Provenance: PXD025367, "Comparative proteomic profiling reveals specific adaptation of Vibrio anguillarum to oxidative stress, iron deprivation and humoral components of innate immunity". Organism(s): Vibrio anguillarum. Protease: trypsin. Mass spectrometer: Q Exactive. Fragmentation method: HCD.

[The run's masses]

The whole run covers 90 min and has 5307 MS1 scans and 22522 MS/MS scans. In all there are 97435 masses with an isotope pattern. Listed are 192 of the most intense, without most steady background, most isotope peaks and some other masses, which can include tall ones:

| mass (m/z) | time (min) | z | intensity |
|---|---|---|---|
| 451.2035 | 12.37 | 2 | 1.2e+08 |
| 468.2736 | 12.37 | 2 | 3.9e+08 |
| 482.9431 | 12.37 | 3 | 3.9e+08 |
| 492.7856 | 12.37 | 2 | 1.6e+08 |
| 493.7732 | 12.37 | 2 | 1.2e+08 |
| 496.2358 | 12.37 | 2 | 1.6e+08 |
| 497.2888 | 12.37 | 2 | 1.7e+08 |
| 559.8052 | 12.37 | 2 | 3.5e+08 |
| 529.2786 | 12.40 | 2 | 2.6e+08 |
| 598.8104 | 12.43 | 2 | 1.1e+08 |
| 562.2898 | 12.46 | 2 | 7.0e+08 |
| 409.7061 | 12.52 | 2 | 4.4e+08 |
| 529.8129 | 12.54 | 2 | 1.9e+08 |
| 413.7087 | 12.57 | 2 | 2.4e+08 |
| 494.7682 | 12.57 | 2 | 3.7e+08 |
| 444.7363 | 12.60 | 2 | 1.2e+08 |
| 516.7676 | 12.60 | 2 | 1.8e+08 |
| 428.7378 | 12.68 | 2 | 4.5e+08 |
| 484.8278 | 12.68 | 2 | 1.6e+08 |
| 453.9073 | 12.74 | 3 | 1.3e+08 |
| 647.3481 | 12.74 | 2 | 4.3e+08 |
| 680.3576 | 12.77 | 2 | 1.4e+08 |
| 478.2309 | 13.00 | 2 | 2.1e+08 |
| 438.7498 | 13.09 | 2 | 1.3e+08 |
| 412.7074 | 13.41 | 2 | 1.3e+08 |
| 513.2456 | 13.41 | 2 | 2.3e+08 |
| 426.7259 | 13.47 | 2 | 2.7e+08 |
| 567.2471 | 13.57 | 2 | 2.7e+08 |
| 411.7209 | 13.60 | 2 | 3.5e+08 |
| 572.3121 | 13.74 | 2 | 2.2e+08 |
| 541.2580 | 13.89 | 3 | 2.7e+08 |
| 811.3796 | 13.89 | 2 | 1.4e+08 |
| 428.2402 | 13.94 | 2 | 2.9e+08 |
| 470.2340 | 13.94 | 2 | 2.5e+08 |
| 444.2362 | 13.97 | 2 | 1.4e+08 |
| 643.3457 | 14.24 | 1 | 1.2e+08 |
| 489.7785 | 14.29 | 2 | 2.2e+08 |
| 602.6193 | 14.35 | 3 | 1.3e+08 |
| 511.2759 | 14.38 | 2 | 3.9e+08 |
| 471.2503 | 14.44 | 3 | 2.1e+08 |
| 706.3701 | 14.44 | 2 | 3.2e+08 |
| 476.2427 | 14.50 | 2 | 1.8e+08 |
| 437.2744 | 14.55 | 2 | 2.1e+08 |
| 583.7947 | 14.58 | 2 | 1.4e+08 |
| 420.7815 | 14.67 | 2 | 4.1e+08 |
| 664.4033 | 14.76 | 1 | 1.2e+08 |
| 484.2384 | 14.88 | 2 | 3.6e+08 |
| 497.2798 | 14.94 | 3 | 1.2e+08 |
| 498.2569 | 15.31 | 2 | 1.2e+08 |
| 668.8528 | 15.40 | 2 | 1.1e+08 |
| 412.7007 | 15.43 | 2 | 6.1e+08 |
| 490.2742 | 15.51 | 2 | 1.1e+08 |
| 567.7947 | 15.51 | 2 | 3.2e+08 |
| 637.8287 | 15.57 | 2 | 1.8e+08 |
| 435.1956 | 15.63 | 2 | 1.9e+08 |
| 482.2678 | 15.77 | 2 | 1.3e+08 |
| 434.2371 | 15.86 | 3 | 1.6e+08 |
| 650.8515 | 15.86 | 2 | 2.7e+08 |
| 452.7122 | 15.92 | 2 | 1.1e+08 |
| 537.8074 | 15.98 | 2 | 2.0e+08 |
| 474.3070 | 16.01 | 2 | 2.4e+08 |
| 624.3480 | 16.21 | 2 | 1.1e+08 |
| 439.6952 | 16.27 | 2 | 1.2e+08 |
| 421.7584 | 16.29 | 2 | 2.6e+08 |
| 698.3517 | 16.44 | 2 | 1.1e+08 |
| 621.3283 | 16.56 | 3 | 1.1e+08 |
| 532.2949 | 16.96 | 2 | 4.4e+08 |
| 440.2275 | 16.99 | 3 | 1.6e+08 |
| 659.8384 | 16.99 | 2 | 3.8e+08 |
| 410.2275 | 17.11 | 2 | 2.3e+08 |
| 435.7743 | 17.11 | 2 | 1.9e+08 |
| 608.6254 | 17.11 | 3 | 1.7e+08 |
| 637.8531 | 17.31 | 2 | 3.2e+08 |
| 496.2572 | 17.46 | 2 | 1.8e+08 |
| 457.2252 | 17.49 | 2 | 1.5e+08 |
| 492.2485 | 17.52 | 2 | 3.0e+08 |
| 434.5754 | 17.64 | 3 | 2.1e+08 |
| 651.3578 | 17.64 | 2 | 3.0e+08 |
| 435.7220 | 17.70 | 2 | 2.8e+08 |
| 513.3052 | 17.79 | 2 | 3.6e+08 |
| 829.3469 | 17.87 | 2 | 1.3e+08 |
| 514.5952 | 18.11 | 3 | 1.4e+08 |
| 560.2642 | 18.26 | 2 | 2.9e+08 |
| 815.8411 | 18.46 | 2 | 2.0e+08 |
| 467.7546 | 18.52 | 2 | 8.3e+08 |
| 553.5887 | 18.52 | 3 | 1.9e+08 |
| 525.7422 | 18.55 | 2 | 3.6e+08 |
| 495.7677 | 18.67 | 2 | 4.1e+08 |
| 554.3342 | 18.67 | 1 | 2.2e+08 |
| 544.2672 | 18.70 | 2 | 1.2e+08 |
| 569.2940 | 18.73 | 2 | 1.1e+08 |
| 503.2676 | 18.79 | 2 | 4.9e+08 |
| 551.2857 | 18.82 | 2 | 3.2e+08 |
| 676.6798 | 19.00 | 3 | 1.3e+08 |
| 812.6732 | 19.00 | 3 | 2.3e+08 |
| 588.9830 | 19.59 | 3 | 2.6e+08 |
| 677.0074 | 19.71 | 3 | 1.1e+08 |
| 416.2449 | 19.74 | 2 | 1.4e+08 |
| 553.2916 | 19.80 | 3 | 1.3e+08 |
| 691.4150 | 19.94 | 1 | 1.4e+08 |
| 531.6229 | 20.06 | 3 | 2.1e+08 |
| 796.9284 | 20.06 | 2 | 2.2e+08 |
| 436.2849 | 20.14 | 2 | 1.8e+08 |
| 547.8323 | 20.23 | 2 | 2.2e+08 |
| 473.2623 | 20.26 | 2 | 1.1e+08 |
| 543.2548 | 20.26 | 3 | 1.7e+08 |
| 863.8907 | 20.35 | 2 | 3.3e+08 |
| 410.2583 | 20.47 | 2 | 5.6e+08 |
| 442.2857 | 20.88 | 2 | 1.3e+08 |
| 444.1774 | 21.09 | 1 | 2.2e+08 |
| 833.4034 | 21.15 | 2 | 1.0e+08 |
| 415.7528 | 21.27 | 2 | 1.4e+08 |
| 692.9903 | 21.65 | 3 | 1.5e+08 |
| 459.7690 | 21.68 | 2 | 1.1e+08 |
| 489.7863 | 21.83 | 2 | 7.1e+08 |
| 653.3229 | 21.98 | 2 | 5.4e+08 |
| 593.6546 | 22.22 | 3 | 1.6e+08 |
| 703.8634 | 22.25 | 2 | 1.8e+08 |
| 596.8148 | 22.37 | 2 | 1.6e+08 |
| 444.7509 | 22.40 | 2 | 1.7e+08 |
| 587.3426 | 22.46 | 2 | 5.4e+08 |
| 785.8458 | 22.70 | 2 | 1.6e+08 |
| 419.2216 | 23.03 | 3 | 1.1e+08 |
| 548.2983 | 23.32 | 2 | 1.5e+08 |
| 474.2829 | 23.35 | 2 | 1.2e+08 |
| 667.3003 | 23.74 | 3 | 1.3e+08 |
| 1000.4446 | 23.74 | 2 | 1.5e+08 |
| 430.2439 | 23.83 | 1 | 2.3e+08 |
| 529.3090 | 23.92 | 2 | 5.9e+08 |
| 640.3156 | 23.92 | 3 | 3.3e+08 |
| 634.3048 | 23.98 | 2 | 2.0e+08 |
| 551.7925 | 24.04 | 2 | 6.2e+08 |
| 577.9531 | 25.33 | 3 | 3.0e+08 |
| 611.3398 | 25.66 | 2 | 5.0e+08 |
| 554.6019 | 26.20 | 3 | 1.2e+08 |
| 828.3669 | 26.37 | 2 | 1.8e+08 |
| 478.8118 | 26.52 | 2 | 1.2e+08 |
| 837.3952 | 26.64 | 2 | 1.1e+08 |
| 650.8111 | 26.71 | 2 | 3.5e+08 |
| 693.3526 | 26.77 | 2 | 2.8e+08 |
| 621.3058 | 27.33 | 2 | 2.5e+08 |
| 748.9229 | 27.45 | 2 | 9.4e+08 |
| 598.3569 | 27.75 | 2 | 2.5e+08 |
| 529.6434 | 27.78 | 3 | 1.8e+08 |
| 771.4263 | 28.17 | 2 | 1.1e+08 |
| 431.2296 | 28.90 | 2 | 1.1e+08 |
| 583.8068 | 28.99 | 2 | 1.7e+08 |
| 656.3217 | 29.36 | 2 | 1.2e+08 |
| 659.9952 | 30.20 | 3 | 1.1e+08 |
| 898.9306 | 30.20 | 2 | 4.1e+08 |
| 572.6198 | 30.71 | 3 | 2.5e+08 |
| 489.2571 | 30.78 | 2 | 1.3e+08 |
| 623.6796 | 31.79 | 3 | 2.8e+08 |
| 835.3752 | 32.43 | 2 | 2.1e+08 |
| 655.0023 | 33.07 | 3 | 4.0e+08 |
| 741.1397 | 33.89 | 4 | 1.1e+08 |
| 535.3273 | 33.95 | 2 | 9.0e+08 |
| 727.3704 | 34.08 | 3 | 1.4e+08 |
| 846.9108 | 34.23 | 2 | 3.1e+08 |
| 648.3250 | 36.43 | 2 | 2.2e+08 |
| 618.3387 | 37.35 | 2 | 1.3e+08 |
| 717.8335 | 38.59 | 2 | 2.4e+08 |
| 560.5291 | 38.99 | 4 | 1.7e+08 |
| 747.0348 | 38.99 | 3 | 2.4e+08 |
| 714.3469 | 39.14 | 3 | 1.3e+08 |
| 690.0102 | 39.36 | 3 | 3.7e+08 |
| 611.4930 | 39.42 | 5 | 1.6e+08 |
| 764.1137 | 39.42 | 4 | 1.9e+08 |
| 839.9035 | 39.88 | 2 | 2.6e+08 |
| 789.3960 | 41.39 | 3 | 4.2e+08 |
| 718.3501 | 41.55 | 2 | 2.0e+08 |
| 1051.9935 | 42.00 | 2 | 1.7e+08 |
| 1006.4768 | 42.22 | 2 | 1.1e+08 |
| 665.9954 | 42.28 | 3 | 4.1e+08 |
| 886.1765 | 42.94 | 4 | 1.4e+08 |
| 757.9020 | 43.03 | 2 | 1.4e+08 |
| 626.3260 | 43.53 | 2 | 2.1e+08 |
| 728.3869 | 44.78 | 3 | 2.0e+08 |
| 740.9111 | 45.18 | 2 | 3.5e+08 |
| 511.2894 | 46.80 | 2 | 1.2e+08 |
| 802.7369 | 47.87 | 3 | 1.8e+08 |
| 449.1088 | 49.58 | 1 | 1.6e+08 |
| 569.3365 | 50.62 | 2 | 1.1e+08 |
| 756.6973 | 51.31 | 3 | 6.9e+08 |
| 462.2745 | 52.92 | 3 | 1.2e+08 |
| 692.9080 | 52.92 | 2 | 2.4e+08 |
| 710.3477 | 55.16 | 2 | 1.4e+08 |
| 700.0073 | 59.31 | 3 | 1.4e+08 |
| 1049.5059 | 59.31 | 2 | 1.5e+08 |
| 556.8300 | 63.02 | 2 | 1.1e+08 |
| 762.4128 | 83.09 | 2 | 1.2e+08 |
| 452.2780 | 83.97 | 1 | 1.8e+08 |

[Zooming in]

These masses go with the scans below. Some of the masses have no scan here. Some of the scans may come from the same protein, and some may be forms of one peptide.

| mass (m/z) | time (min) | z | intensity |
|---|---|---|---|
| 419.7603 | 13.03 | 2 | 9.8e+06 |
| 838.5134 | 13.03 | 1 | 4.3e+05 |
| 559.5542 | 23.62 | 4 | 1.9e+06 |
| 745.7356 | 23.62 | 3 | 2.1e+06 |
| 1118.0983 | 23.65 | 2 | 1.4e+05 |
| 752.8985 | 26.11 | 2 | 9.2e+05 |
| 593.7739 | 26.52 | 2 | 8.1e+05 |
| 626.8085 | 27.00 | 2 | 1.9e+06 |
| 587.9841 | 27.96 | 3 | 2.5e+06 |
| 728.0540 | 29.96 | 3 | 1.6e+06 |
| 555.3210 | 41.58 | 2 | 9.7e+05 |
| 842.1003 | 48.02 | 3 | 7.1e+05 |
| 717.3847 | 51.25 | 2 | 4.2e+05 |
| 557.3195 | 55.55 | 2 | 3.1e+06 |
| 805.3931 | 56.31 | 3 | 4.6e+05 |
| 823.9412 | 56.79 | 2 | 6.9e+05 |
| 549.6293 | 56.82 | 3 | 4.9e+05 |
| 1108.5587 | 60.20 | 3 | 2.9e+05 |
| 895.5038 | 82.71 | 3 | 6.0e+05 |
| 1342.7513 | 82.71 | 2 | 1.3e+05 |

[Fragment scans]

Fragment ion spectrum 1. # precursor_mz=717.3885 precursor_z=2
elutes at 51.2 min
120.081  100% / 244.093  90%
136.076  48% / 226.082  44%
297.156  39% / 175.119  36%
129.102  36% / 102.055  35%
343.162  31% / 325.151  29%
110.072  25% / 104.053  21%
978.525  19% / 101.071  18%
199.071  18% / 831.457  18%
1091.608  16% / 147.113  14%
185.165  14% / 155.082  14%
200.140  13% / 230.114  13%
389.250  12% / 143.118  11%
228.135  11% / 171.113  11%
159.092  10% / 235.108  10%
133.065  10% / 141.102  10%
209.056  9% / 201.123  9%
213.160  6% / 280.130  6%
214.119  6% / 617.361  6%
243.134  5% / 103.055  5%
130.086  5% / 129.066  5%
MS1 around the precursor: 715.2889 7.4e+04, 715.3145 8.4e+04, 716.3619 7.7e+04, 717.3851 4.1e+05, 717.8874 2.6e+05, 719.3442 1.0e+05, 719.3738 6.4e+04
Candidates:
1) ENVLFDVVETIR: 0.99
Protein: Signal peptide peptidase SppA (sppA, A0ABR9Z4Q4)
Annotated peaks: 175.12 = y1, 389.25 = y3, 617.36 = y5, 831.46 = y7, 978.53 = y8, 1091.61 = y9, 244.09 = b2, 343.16 = b3, 226.08 = b2-18, 325.15 = b3-18, 102.06 = a1, 185.17 = internal VL-28, 213.16 = internal VL, 214.12 = internal NV, 120.08 = immonium F

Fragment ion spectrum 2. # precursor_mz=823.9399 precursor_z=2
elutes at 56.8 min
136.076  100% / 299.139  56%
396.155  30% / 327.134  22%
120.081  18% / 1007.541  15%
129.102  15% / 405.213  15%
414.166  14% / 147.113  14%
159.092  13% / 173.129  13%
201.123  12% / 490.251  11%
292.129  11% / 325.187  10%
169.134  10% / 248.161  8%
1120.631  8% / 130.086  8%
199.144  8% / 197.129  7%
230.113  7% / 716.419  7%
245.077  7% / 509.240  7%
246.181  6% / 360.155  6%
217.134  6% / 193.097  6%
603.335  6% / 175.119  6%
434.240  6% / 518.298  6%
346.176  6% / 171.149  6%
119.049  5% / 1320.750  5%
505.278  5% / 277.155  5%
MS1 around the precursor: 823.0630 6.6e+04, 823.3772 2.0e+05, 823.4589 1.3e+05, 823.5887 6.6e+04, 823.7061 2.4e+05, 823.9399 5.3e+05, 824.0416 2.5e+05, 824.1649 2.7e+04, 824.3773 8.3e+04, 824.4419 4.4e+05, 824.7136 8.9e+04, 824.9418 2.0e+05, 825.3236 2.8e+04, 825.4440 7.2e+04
Candidates:
1) YYSIIYQLIDEVK: 0.99
Protein: Translation initiation factor IF-2 (infB, A0AAW4BDM8)
Annotated peaks: 147.11 = y1, 246.18 = y2, 490.25 = y4, 603.34 = y5, 716.42 = y6, 1007.54 = y8, 1120.63 = y9, 1320.75 = y11, 327.13 = b2, 414.17 = b3, 129.10 = y1-18, 130.09 = y1-17, 396.16 = b3-18, 509.24 = b4-18, 299.14 = a2, 173.13 = internal SI-28, 201.12 = internal SI, 245.08 = internal DE, 277.16 = internal IY, 292.13 = internal YQ, 405.21 = internal IYQ, 518.30 = internal IIYQ, 136.08 = immonium Y

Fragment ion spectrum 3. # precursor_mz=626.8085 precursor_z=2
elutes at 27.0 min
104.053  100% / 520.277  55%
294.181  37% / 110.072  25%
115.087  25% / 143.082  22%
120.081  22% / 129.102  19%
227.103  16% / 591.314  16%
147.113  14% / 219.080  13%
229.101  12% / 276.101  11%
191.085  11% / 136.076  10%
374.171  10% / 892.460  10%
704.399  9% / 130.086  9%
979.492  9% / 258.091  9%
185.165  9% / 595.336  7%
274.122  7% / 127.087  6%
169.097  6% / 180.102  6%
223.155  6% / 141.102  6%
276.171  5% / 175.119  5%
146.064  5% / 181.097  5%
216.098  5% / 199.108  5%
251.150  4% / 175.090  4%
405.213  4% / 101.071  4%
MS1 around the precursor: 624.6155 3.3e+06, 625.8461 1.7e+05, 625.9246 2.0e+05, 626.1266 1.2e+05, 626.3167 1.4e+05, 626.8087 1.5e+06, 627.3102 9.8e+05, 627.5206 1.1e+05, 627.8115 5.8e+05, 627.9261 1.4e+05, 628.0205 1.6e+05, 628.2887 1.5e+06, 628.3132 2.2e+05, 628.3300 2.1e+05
Candidates:
1) AAMSGMLAPEFK: 0.99
Protein: Translation initiation factor IF-2 (infB, A0AAW4BDM8)
Annotated peaks: 147.11 = y1, 294.18 = y2, 520.28 = y4, 591.31 = y5, 704.40 = y6, 892.46 = y8, 979.49 = y9, 143.08 = b2, 274.12 = b3, 129.10 = y1-18, 130.09 = y1-17, 276.17 = y2-18, 405.21 = y3-18, 115.09 = a2, 141.10 = internal AP-28, 169.10 = internal AP, 191.09 = internal MS-28, 199.11 = internal PE-28, 219.08 = internal MS, 227.10 = internal PE, 258.09 = internal MSG-18, 276.10 = internal MSG, 374.17 = internal PEF, 104.05 = immonium M, 120.08 = immonium F

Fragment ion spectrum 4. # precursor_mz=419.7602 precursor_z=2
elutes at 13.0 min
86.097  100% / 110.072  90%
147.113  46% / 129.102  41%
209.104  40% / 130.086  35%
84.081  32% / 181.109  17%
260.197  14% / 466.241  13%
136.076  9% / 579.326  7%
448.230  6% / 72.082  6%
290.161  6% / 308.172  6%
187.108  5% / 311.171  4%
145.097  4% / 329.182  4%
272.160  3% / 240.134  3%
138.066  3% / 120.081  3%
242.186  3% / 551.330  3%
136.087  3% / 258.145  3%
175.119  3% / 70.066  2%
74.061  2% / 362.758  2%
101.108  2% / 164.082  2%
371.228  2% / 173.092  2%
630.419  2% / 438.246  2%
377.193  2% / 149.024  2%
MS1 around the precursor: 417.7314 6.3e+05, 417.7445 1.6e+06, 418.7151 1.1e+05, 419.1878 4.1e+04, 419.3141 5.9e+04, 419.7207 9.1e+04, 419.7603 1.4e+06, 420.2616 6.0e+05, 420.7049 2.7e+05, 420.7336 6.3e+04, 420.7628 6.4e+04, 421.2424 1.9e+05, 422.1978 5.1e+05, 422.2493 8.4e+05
Candidates:
1) HAVSAILK: 0.99
Protein: Uncharacterized protein (EAY46_01130, A0ABR9Z0S4)
Annotated peaks: 147.11 = y1, 260.20 = y2, 630.42 = y6, 209.10 = b2, 308.17 = b3, 466.24 = b5, 579.33 = b6, 129.10 = y1-18, 130.09 = y1-17, 242.19 = y2-18, 377.19 = b4-18, 448.23 = b5-18, 181.11 = a2, 438.25 = a5, 551.33 = a6, 187.11 = internal VS, 240.13 = internal AVS-18, 258.15 = internal AVS, 272.16 = internal SAI, 329.18 = internal AVSA, 371.23 = internal VSAI, 72.08 = immonium V, 84.08 = immonium K-17, 86.10 = immonium L/I, 101.11 = immonium K, 110.07 = immonium H

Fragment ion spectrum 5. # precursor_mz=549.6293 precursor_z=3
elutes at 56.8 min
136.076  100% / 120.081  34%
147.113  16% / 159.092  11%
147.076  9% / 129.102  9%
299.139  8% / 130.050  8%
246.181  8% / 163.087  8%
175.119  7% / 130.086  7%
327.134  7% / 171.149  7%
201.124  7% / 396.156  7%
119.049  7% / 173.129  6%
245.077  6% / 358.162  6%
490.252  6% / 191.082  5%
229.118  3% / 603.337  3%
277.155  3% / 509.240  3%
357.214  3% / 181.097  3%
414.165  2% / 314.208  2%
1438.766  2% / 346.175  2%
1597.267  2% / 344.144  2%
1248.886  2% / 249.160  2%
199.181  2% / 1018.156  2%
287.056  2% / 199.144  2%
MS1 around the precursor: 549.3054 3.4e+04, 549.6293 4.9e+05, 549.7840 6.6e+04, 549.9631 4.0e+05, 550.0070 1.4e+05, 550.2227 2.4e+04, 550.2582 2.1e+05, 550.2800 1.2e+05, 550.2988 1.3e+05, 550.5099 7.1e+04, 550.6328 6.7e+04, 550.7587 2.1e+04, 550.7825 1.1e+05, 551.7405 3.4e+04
Same neutral mass as scan 2, in a different charge state and at about the same time. Recurring here: scan 2's b2, b3, y1, y2, y4 and y5.
Candidates:
1) YYSIIYQLIDEVK: 0.99
Protein: Translation initiation factor IF-2 (infB, A0AAW4BDM8)
Annotated peaks: 147.11 = y1, 246.18 = y2, 490.25 = y4, 603.34 = y5, 327.13 = b2, 414.17 = b3, 129.10 = y1-18, 130.09 = y1-17, 357.21 = y3-18, 396.16 = b3-18, 509.24 = b4-18, 299.14 = a2, 173.13 = internal SI-28, 201.12 = internal SI, 229.12 = internal ID, 245.08 = internal DE, 249.16 = internal IY-28, 277.16 = internal IY, 314.21 = internal SII, 344.14 = internal DEV, 358.16 = internal IDE, 136.08 = immonium Y

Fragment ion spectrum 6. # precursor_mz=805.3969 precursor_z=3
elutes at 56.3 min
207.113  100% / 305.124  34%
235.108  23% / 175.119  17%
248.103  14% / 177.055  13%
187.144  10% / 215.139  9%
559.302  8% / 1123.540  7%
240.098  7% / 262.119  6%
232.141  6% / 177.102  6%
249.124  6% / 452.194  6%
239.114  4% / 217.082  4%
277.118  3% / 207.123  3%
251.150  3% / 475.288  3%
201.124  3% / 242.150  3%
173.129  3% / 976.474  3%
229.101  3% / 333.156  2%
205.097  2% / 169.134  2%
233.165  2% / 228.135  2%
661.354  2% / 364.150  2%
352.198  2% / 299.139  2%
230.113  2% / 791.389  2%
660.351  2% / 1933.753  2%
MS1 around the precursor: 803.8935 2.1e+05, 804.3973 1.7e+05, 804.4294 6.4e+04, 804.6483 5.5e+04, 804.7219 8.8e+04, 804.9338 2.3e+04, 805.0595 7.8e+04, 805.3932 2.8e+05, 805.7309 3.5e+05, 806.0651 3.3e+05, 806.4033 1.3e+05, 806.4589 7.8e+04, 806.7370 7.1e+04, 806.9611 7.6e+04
Candidates:
1) SFESGITFATHLFNAMTPMVGR: 0.90
Protein: N-acetylglucosamine-6-phosphate deacetylase (ERJ77_14770, A0AAW4BLF3)
Annotated peaks: 175.12 = y1, 232.14 = y2, 559.30 = y5, 660.35 = y6, 791.39 = y7, 976.47 = y9, 1123.54 = y10, 235.11 = b2, 364.15 = b3, 207.11 = a2, 187.14 = internal IT-28, 215.14 = internal IT, 217.08 = internal ES, 229.10 = internal PM, 239.11 = internal TH, 249.12 = internal TF, 251.15 = internal HL, 262.12 = internal FN, 277.12 = internal FE, 333.16 = internal FNA, 352.20 = internal THL

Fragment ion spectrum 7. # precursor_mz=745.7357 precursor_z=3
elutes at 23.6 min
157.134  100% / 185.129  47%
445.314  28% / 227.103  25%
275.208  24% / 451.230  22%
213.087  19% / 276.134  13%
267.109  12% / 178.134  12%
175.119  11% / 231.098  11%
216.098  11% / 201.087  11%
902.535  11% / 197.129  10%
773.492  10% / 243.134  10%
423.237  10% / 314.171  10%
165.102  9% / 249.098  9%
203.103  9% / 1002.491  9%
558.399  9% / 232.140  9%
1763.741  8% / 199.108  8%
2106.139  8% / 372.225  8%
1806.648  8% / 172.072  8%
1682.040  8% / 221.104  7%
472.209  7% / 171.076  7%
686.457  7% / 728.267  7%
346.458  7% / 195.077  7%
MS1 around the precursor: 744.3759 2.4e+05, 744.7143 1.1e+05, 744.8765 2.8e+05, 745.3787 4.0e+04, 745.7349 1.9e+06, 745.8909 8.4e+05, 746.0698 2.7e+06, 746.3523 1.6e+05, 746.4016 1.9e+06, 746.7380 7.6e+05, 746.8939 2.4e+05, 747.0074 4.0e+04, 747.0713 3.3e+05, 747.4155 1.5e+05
Candidates:
1) LAEHPEIETEAIESQIGLKK: 0.90
Protein: Uncharacterized protein (EAY46_01130, A0ABR9Z0S4)
Annotated peaks: 275.21 = y2, 445.31 = y4, 558.40 = y5, 686.46 = y6, 773.49 = y7, 902.54 = y8, 185.13 = b2, 314.17 = b3, 451.23 = b4, 1002.49 = b9-18, 157.13 = a2, 423.24 = a4, 199.11 = internal PE-28, 201.09 = internal AE, 203.10 = internal ET-28, 213.09 = internal ET-18, 216.10 = internal SQ, 227.10 = internal PE, 231.10 = internal ET, 243.13 = internal EI, 249.10 = internal EH-18, 267.11 = internal EH

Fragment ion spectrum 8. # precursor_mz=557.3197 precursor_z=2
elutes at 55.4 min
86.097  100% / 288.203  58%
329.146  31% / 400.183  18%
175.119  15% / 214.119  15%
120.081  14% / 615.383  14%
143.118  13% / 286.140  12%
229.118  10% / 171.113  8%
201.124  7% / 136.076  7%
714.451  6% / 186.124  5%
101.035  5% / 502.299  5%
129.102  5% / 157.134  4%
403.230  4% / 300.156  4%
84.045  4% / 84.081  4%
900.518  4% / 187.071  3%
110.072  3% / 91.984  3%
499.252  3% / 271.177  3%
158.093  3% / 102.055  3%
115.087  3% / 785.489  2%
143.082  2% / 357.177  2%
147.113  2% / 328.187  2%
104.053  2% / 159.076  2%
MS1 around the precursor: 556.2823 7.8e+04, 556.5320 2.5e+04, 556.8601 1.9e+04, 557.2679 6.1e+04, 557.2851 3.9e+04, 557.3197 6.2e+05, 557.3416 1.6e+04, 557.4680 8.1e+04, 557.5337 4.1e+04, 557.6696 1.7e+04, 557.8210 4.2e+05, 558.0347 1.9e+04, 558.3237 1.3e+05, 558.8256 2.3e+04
Candidates:
1) (+43.01)-GIDAVLVDIR: 0.90
Protein: Large ribosomal subunit protein bL28 (rpmB, A0A191W747)
Annotated peaks: 175.12 = y1, 288.20 = y2, 403.23 = y3, 502.30 = y4, 615.38 = y5, 714.45 = y6, 785.49 = y7, 900.52 = y8, 101.04 = b1, 214.12 = b2, 329.15 = b3, 400.18 = b4, 499.25 = b5, 158.09 = y1-17, 271.18 = y2-17, 186.12 = a2, 143.12 = internal AV-28, 159.08 = internal DA-28, 171.11 = internal AV, 187.07 = internal DA, 201.12 = internal ID-28, 229.12 = internal ID, 286.14 = internal DAV, 300.16 = internal IDA, 328.19 = internal LVD, 86.10 = immonium L/I

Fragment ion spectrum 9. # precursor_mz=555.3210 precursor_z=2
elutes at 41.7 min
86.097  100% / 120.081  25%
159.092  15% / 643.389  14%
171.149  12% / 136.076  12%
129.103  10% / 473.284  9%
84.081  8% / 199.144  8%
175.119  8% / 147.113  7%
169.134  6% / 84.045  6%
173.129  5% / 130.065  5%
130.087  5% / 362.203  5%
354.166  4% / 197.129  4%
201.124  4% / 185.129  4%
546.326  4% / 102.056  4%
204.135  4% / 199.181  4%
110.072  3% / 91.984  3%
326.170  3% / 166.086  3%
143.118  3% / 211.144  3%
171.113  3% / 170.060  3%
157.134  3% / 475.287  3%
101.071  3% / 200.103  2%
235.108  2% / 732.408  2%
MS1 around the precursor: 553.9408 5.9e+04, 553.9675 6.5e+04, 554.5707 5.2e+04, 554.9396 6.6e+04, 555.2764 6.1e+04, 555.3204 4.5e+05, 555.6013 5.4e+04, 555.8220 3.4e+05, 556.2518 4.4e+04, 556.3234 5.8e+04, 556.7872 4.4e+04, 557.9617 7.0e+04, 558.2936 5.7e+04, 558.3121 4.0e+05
Candidates:
1) (-17.03)-QEIIGLAQVR: 0.90
Protein: Translation initiation factor IF-2 (infB, A0AAW4BDM8)
Annotated peaks: 175.12 = y1, 473.28 = y4, 643.39 = y6, 354.17 = b3, 84.05 = a1, 326.17 = a3, 143.12 = internal IG-28, 157.13 = internal LA-28, 171.11 = internal IG, 185.13 = internal LA, 200.10 = internal AQ, 86.10 = immonium L/I, 101.07 = immonium Q, 102.06 = immonium E

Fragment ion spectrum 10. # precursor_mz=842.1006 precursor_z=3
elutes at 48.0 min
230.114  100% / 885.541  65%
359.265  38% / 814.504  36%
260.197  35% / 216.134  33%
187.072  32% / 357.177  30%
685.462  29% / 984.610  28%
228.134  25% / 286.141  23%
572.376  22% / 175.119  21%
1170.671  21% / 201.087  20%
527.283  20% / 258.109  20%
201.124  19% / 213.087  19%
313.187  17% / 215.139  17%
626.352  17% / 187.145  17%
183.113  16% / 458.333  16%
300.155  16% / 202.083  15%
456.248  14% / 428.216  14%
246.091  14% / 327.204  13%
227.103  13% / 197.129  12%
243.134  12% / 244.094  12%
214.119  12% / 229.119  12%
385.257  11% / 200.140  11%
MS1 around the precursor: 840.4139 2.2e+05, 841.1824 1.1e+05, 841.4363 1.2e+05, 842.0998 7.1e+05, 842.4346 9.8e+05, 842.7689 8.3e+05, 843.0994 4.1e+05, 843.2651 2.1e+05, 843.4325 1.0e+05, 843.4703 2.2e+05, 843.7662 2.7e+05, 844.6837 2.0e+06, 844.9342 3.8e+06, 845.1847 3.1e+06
Candidates:
1) SKLENMFSNMTAGEVAELNVVLK: 0.90
Protein: Translation initiation factor IF-2 (infB, A0AAW4BDM8)
Annotated peaks: 260.20 = y2, 359.27 = y3, 458.33 = y4, 572.38 = y5, 685.46 = y6, 814.50 = y7, 885.54 = y8, 984.61 = y9, 1170.67 = y11, 216.13 = b2, 230.11 = internal TAG, 258.11 = internal AGE, 286.14 = internal GEV, 300.16 = internal EVA, 313.19 = internal NVV, 327.20 = internal LNV, 357.18 = internal LEN, 428.22 = internal AELN, 456.25 = internal ELNV

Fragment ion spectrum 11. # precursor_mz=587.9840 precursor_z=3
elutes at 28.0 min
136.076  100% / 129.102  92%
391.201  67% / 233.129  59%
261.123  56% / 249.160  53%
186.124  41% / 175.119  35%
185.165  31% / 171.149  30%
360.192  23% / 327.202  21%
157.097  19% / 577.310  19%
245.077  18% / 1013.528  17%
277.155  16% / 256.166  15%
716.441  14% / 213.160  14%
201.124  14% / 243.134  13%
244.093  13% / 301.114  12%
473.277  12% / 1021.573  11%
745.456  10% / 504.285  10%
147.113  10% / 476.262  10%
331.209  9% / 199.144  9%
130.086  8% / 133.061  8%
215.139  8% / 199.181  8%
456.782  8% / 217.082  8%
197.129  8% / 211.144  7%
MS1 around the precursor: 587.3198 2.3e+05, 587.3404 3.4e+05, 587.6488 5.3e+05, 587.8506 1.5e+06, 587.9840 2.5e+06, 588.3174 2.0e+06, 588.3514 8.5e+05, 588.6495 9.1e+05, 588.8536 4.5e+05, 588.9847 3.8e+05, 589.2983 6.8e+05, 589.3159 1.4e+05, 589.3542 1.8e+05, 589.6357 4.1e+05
Candidates:
1) VGDQIEVFETVEIKR: 0.90
Protein: Translation initiation factor IF-2 (infB, A0AAW4BDM8)
Annotated peaks: 175.12 = y1, 745.46 = y6, 1021.57 = y8, 157.10 = b2, 129.10 = a2

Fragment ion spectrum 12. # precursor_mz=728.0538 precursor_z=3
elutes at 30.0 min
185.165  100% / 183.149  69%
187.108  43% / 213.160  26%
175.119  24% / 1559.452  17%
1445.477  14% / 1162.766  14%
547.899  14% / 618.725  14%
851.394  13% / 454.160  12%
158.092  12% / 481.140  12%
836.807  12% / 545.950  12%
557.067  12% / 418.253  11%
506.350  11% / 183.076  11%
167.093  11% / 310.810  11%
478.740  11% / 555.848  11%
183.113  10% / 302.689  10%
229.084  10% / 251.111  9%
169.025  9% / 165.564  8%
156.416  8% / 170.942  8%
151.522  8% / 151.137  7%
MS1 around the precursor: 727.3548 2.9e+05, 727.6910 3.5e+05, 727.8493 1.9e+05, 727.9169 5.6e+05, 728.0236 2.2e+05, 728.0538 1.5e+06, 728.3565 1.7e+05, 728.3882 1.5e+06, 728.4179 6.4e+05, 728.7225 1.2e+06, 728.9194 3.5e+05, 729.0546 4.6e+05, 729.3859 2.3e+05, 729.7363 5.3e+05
Candidates: no peptide assigned

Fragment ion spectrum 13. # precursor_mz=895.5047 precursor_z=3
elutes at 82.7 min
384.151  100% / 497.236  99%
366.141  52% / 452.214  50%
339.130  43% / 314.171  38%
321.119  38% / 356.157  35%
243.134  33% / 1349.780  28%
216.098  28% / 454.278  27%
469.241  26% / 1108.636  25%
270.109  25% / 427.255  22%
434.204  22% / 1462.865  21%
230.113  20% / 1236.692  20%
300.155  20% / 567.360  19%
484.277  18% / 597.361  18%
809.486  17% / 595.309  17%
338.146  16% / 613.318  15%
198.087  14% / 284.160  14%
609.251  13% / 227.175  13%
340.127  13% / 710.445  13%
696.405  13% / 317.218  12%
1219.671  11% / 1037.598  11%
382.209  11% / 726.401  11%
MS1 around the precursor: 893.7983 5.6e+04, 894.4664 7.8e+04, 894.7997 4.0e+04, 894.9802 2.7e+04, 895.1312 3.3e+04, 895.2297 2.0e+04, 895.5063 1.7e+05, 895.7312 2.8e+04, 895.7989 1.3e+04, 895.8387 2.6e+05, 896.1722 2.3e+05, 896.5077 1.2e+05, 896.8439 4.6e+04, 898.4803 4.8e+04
Candidates:
1) (-17.03)-QGTNIEGLLEAILLQAEVLELHAVK: 0.99
Protein: Translation initiation factor IF-2 (infB, A0AAW4BDM8)
Annotated peaks: 317.22 = y3, 454.28 = y4, 567.36 = y5, 696.41 = y6, 809.49 = y7, 1037.60 = y9, 1108.64 = y10, 1236.69 = y11, 1349.78 = y12, 1462.87 = y13, 270.11 = b3, 384.15 = b4, 497.24 = b5, 1219.67 = y11-17, 366.14 = b4-18, 609.25 = b6-17, 356.16 = a4, 469.24 = a5, 198.09 = internal TN-18, 216.10 = internal TN, 227.18 = internal LL, 243.13 = internal IE, 300.16 = internal IEG, 314.17 = internal LEA, 427.26 = internal LLEA

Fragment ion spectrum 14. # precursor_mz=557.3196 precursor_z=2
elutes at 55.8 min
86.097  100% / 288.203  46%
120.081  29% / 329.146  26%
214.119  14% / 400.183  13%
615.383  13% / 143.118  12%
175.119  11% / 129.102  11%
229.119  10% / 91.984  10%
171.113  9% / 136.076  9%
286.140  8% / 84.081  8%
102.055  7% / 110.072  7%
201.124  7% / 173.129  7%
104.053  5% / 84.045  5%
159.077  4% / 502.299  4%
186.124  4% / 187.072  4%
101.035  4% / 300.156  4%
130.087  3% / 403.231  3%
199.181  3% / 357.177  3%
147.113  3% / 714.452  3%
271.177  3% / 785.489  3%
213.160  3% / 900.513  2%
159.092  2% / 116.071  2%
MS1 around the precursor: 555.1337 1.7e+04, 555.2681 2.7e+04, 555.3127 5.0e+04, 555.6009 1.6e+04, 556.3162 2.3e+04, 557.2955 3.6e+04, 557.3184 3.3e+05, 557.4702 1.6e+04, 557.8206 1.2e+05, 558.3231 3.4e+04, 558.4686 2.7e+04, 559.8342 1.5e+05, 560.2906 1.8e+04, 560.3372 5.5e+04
Same precursor as scan 8 and at about the same time. Shared peaks include that scan's y1, y2, y3, y4, y5, y6, y7 and y8.
Candidates:
1) (+43.01)-GIDAVLVDIR: 0.85
Protein: Large ribosomal subunit protein bL28 (rpmB, A0A191W747)
Annotated peaks: 175.12 = y1, 288.20 = y2, 403.23 = y3, 502.30 = y4, 615.38 = y5, 714.45 = y6, 785.49 = y7, 900.51 = y8, 101.04 = b1, 214.12 = b2, 329.15 = b3, 400.18 = b4, 271.18 = y2-17, 186.12 = a2, 143.12 = internal AV-28, 159.08 = internal DA-28, 171.11 = internal AV, 187.07 = internal DA, 201.12 = internal ID-28, 213.16 = internal VL, 229.12 = internal ID, 286.14 = internal DAV, 300.16 = internal IDA, 86.10 = immonium L/I

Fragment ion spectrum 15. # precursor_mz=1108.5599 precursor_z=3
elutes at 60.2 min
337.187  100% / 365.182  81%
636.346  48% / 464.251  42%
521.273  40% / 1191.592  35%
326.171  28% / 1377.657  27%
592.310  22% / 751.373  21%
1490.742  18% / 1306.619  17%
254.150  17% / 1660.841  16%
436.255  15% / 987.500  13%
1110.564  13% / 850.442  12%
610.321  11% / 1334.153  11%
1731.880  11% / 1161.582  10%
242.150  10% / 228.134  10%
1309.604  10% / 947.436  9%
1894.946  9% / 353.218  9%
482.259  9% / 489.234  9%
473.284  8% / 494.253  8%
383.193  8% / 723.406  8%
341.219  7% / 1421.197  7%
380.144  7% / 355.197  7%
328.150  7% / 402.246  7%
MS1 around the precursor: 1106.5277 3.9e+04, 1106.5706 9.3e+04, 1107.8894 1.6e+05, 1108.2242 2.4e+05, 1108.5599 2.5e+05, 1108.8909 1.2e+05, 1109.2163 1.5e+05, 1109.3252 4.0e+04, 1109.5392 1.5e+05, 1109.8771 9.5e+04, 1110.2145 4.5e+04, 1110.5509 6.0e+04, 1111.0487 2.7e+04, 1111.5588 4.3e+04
Candidates:
1) EPGVVGAIYDTPEVYAGIIADGFHVDYANIR at M+2: 0.99
Protein: N-acetylglucosamine-6-phosphate deacetylase (ERJ77_14770, A0AAW4BLF3)
Annotated peaks: 402.25 = y3, 473.28 = y4, 636.35 = y5, 751.37 = y6, 850.44 = y7, 987.50 = y8, 494.25 = y8^2+, 1191.59 = y10, 1306.62 = y11, 1377.66 = y12, 1490.74 = y13, 1660.84 = y15, 1731.88 = y16, 1894.95 = y17, 1110.56 = y20^2+, 383.19 = b4, 482.26 = b5, 610.32 = b7, 723.41 = b8, 365.18 = b4-18, 464.25 = b5-18, 521.27 = b6-18, 592.31 = b7-18, 355.20 = a4, 228.13 = internal NI, 242.15 = internal GAI, 254.15 = internal PGV, 326.17 = internal PEV, 328.15 = internal TPE, 341.22 = internal VGAI, 353.22 = internal PGVV, 380.14 = internal YDT, 489.23 = internal PEVY

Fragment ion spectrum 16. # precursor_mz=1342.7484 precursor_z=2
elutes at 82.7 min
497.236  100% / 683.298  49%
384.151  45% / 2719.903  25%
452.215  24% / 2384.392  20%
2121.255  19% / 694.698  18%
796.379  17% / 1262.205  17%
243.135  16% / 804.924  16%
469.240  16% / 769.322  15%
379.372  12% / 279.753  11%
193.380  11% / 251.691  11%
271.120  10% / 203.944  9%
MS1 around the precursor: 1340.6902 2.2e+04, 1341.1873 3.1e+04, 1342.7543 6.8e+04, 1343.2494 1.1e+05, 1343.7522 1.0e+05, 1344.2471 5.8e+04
Candidates:
1) (-17.03)-QGTNIEGLLEAILLQAEVLELHAVK: 0.60
Protein: Translation initiation factor IF-2 (infB, A0AAW4BDM8), if the peptide is right
Annotated peaks: 384.15 = b4, 497.24 = b5, 683.30 = b7, 796.38 = b8, 469.24 = a5, 243.14 = internal IE

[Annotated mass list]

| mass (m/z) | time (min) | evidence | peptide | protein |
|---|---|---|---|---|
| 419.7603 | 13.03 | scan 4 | HAVSAILK | Uncharacterized protein (A0ABR9Z0S4) |
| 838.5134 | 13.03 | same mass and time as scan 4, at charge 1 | HAVSAILK | Uncharacterized protein (A0ABR9Z0S4) |
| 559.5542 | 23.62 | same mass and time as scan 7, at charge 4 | LAEHPEIETEAIESQIGLKK | Uncharacterized protein (A0ABR9Z0S4) |
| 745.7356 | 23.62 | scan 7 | LAEHPEIETEAIESQIGLKK | Uncharacterized protein (A0ABR9Z0S4) |
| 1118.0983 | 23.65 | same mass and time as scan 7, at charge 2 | LAEHPEIETEAIESQIGLKK | Uncharacterized protein (A0ABR9Z0S4) |
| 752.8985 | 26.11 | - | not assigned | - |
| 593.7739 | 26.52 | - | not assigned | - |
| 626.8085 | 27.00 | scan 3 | AAMSGMLAPEFK | infB |
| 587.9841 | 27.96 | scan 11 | VGDQIEVFETVEIKR | infB |
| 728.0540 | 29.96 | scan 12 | not assigned | - |
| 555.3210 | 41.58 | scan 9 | (-17.03)-QEIIGLAQVR | infB |
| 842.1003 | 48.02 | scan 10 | SKLENMFSNMTAGEVAELNVVLK | infB |
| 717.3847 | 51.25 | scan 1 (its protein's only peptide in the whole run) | ENVLFDVVETIR | sppA (rests on one peptide) |
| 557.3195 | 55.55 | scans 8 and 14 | (+43.01)-GIDAVLVDIR | rpmB |
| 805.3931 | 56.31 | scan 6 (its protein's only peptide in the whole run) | SFESGITFATHLFNAMTPMVGR | N-acetylglucosamine-6-phosphate deacetylase (A0AAW4BLF3) (rests on one peptide) |
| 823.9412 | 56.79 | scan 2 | YYSIIYQLIDEVK | infB |
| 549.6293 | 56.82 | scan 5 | YYSIIYQLIDEVK | infB |
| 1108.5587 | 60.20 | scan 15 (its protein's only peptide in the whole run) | EPGVVGAIYDTPEVYAGIIADGFHVDYANIR at M+2 | N-acetylglucosamine-6-phosphate deacetylase (A0AAW4BLF3) (rests on one peptide) |
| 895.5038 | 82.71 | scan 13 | (-17.03)-QGTNIEGLLEAILLQAEVLELHAVK | infB |
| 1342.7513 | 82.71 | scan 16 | (-17.03)-QGTNIEGLLEAILLQAEVLELHAVK (uncertain) | infB, if the peptide is right |

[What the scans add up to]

- Scans 2, 3, 5, 9, 10, 11 and 13: 6 peptides of Translation initiation factor IF-2 (infB, A0AAW4BDM8). These scans cover residues 551-575, 686-708, 781-815 and 887-901 of its 904 residues. Scan 16 may belong here too.
- Scans 4 and 7: 2 peptides of Uncharacterized protein (EAY46_01130, A0ABR9Z0S4). These scans cover residues 63-70 and 80-99 of its 99 residues.
- Scans 6 and 15: 2 peptides of N-acetylglucosamine-6-phosphate deacetylase (ERJ77_14770, A0AAW4BLF3). These scans cover residues 203-255 of its 378 residues.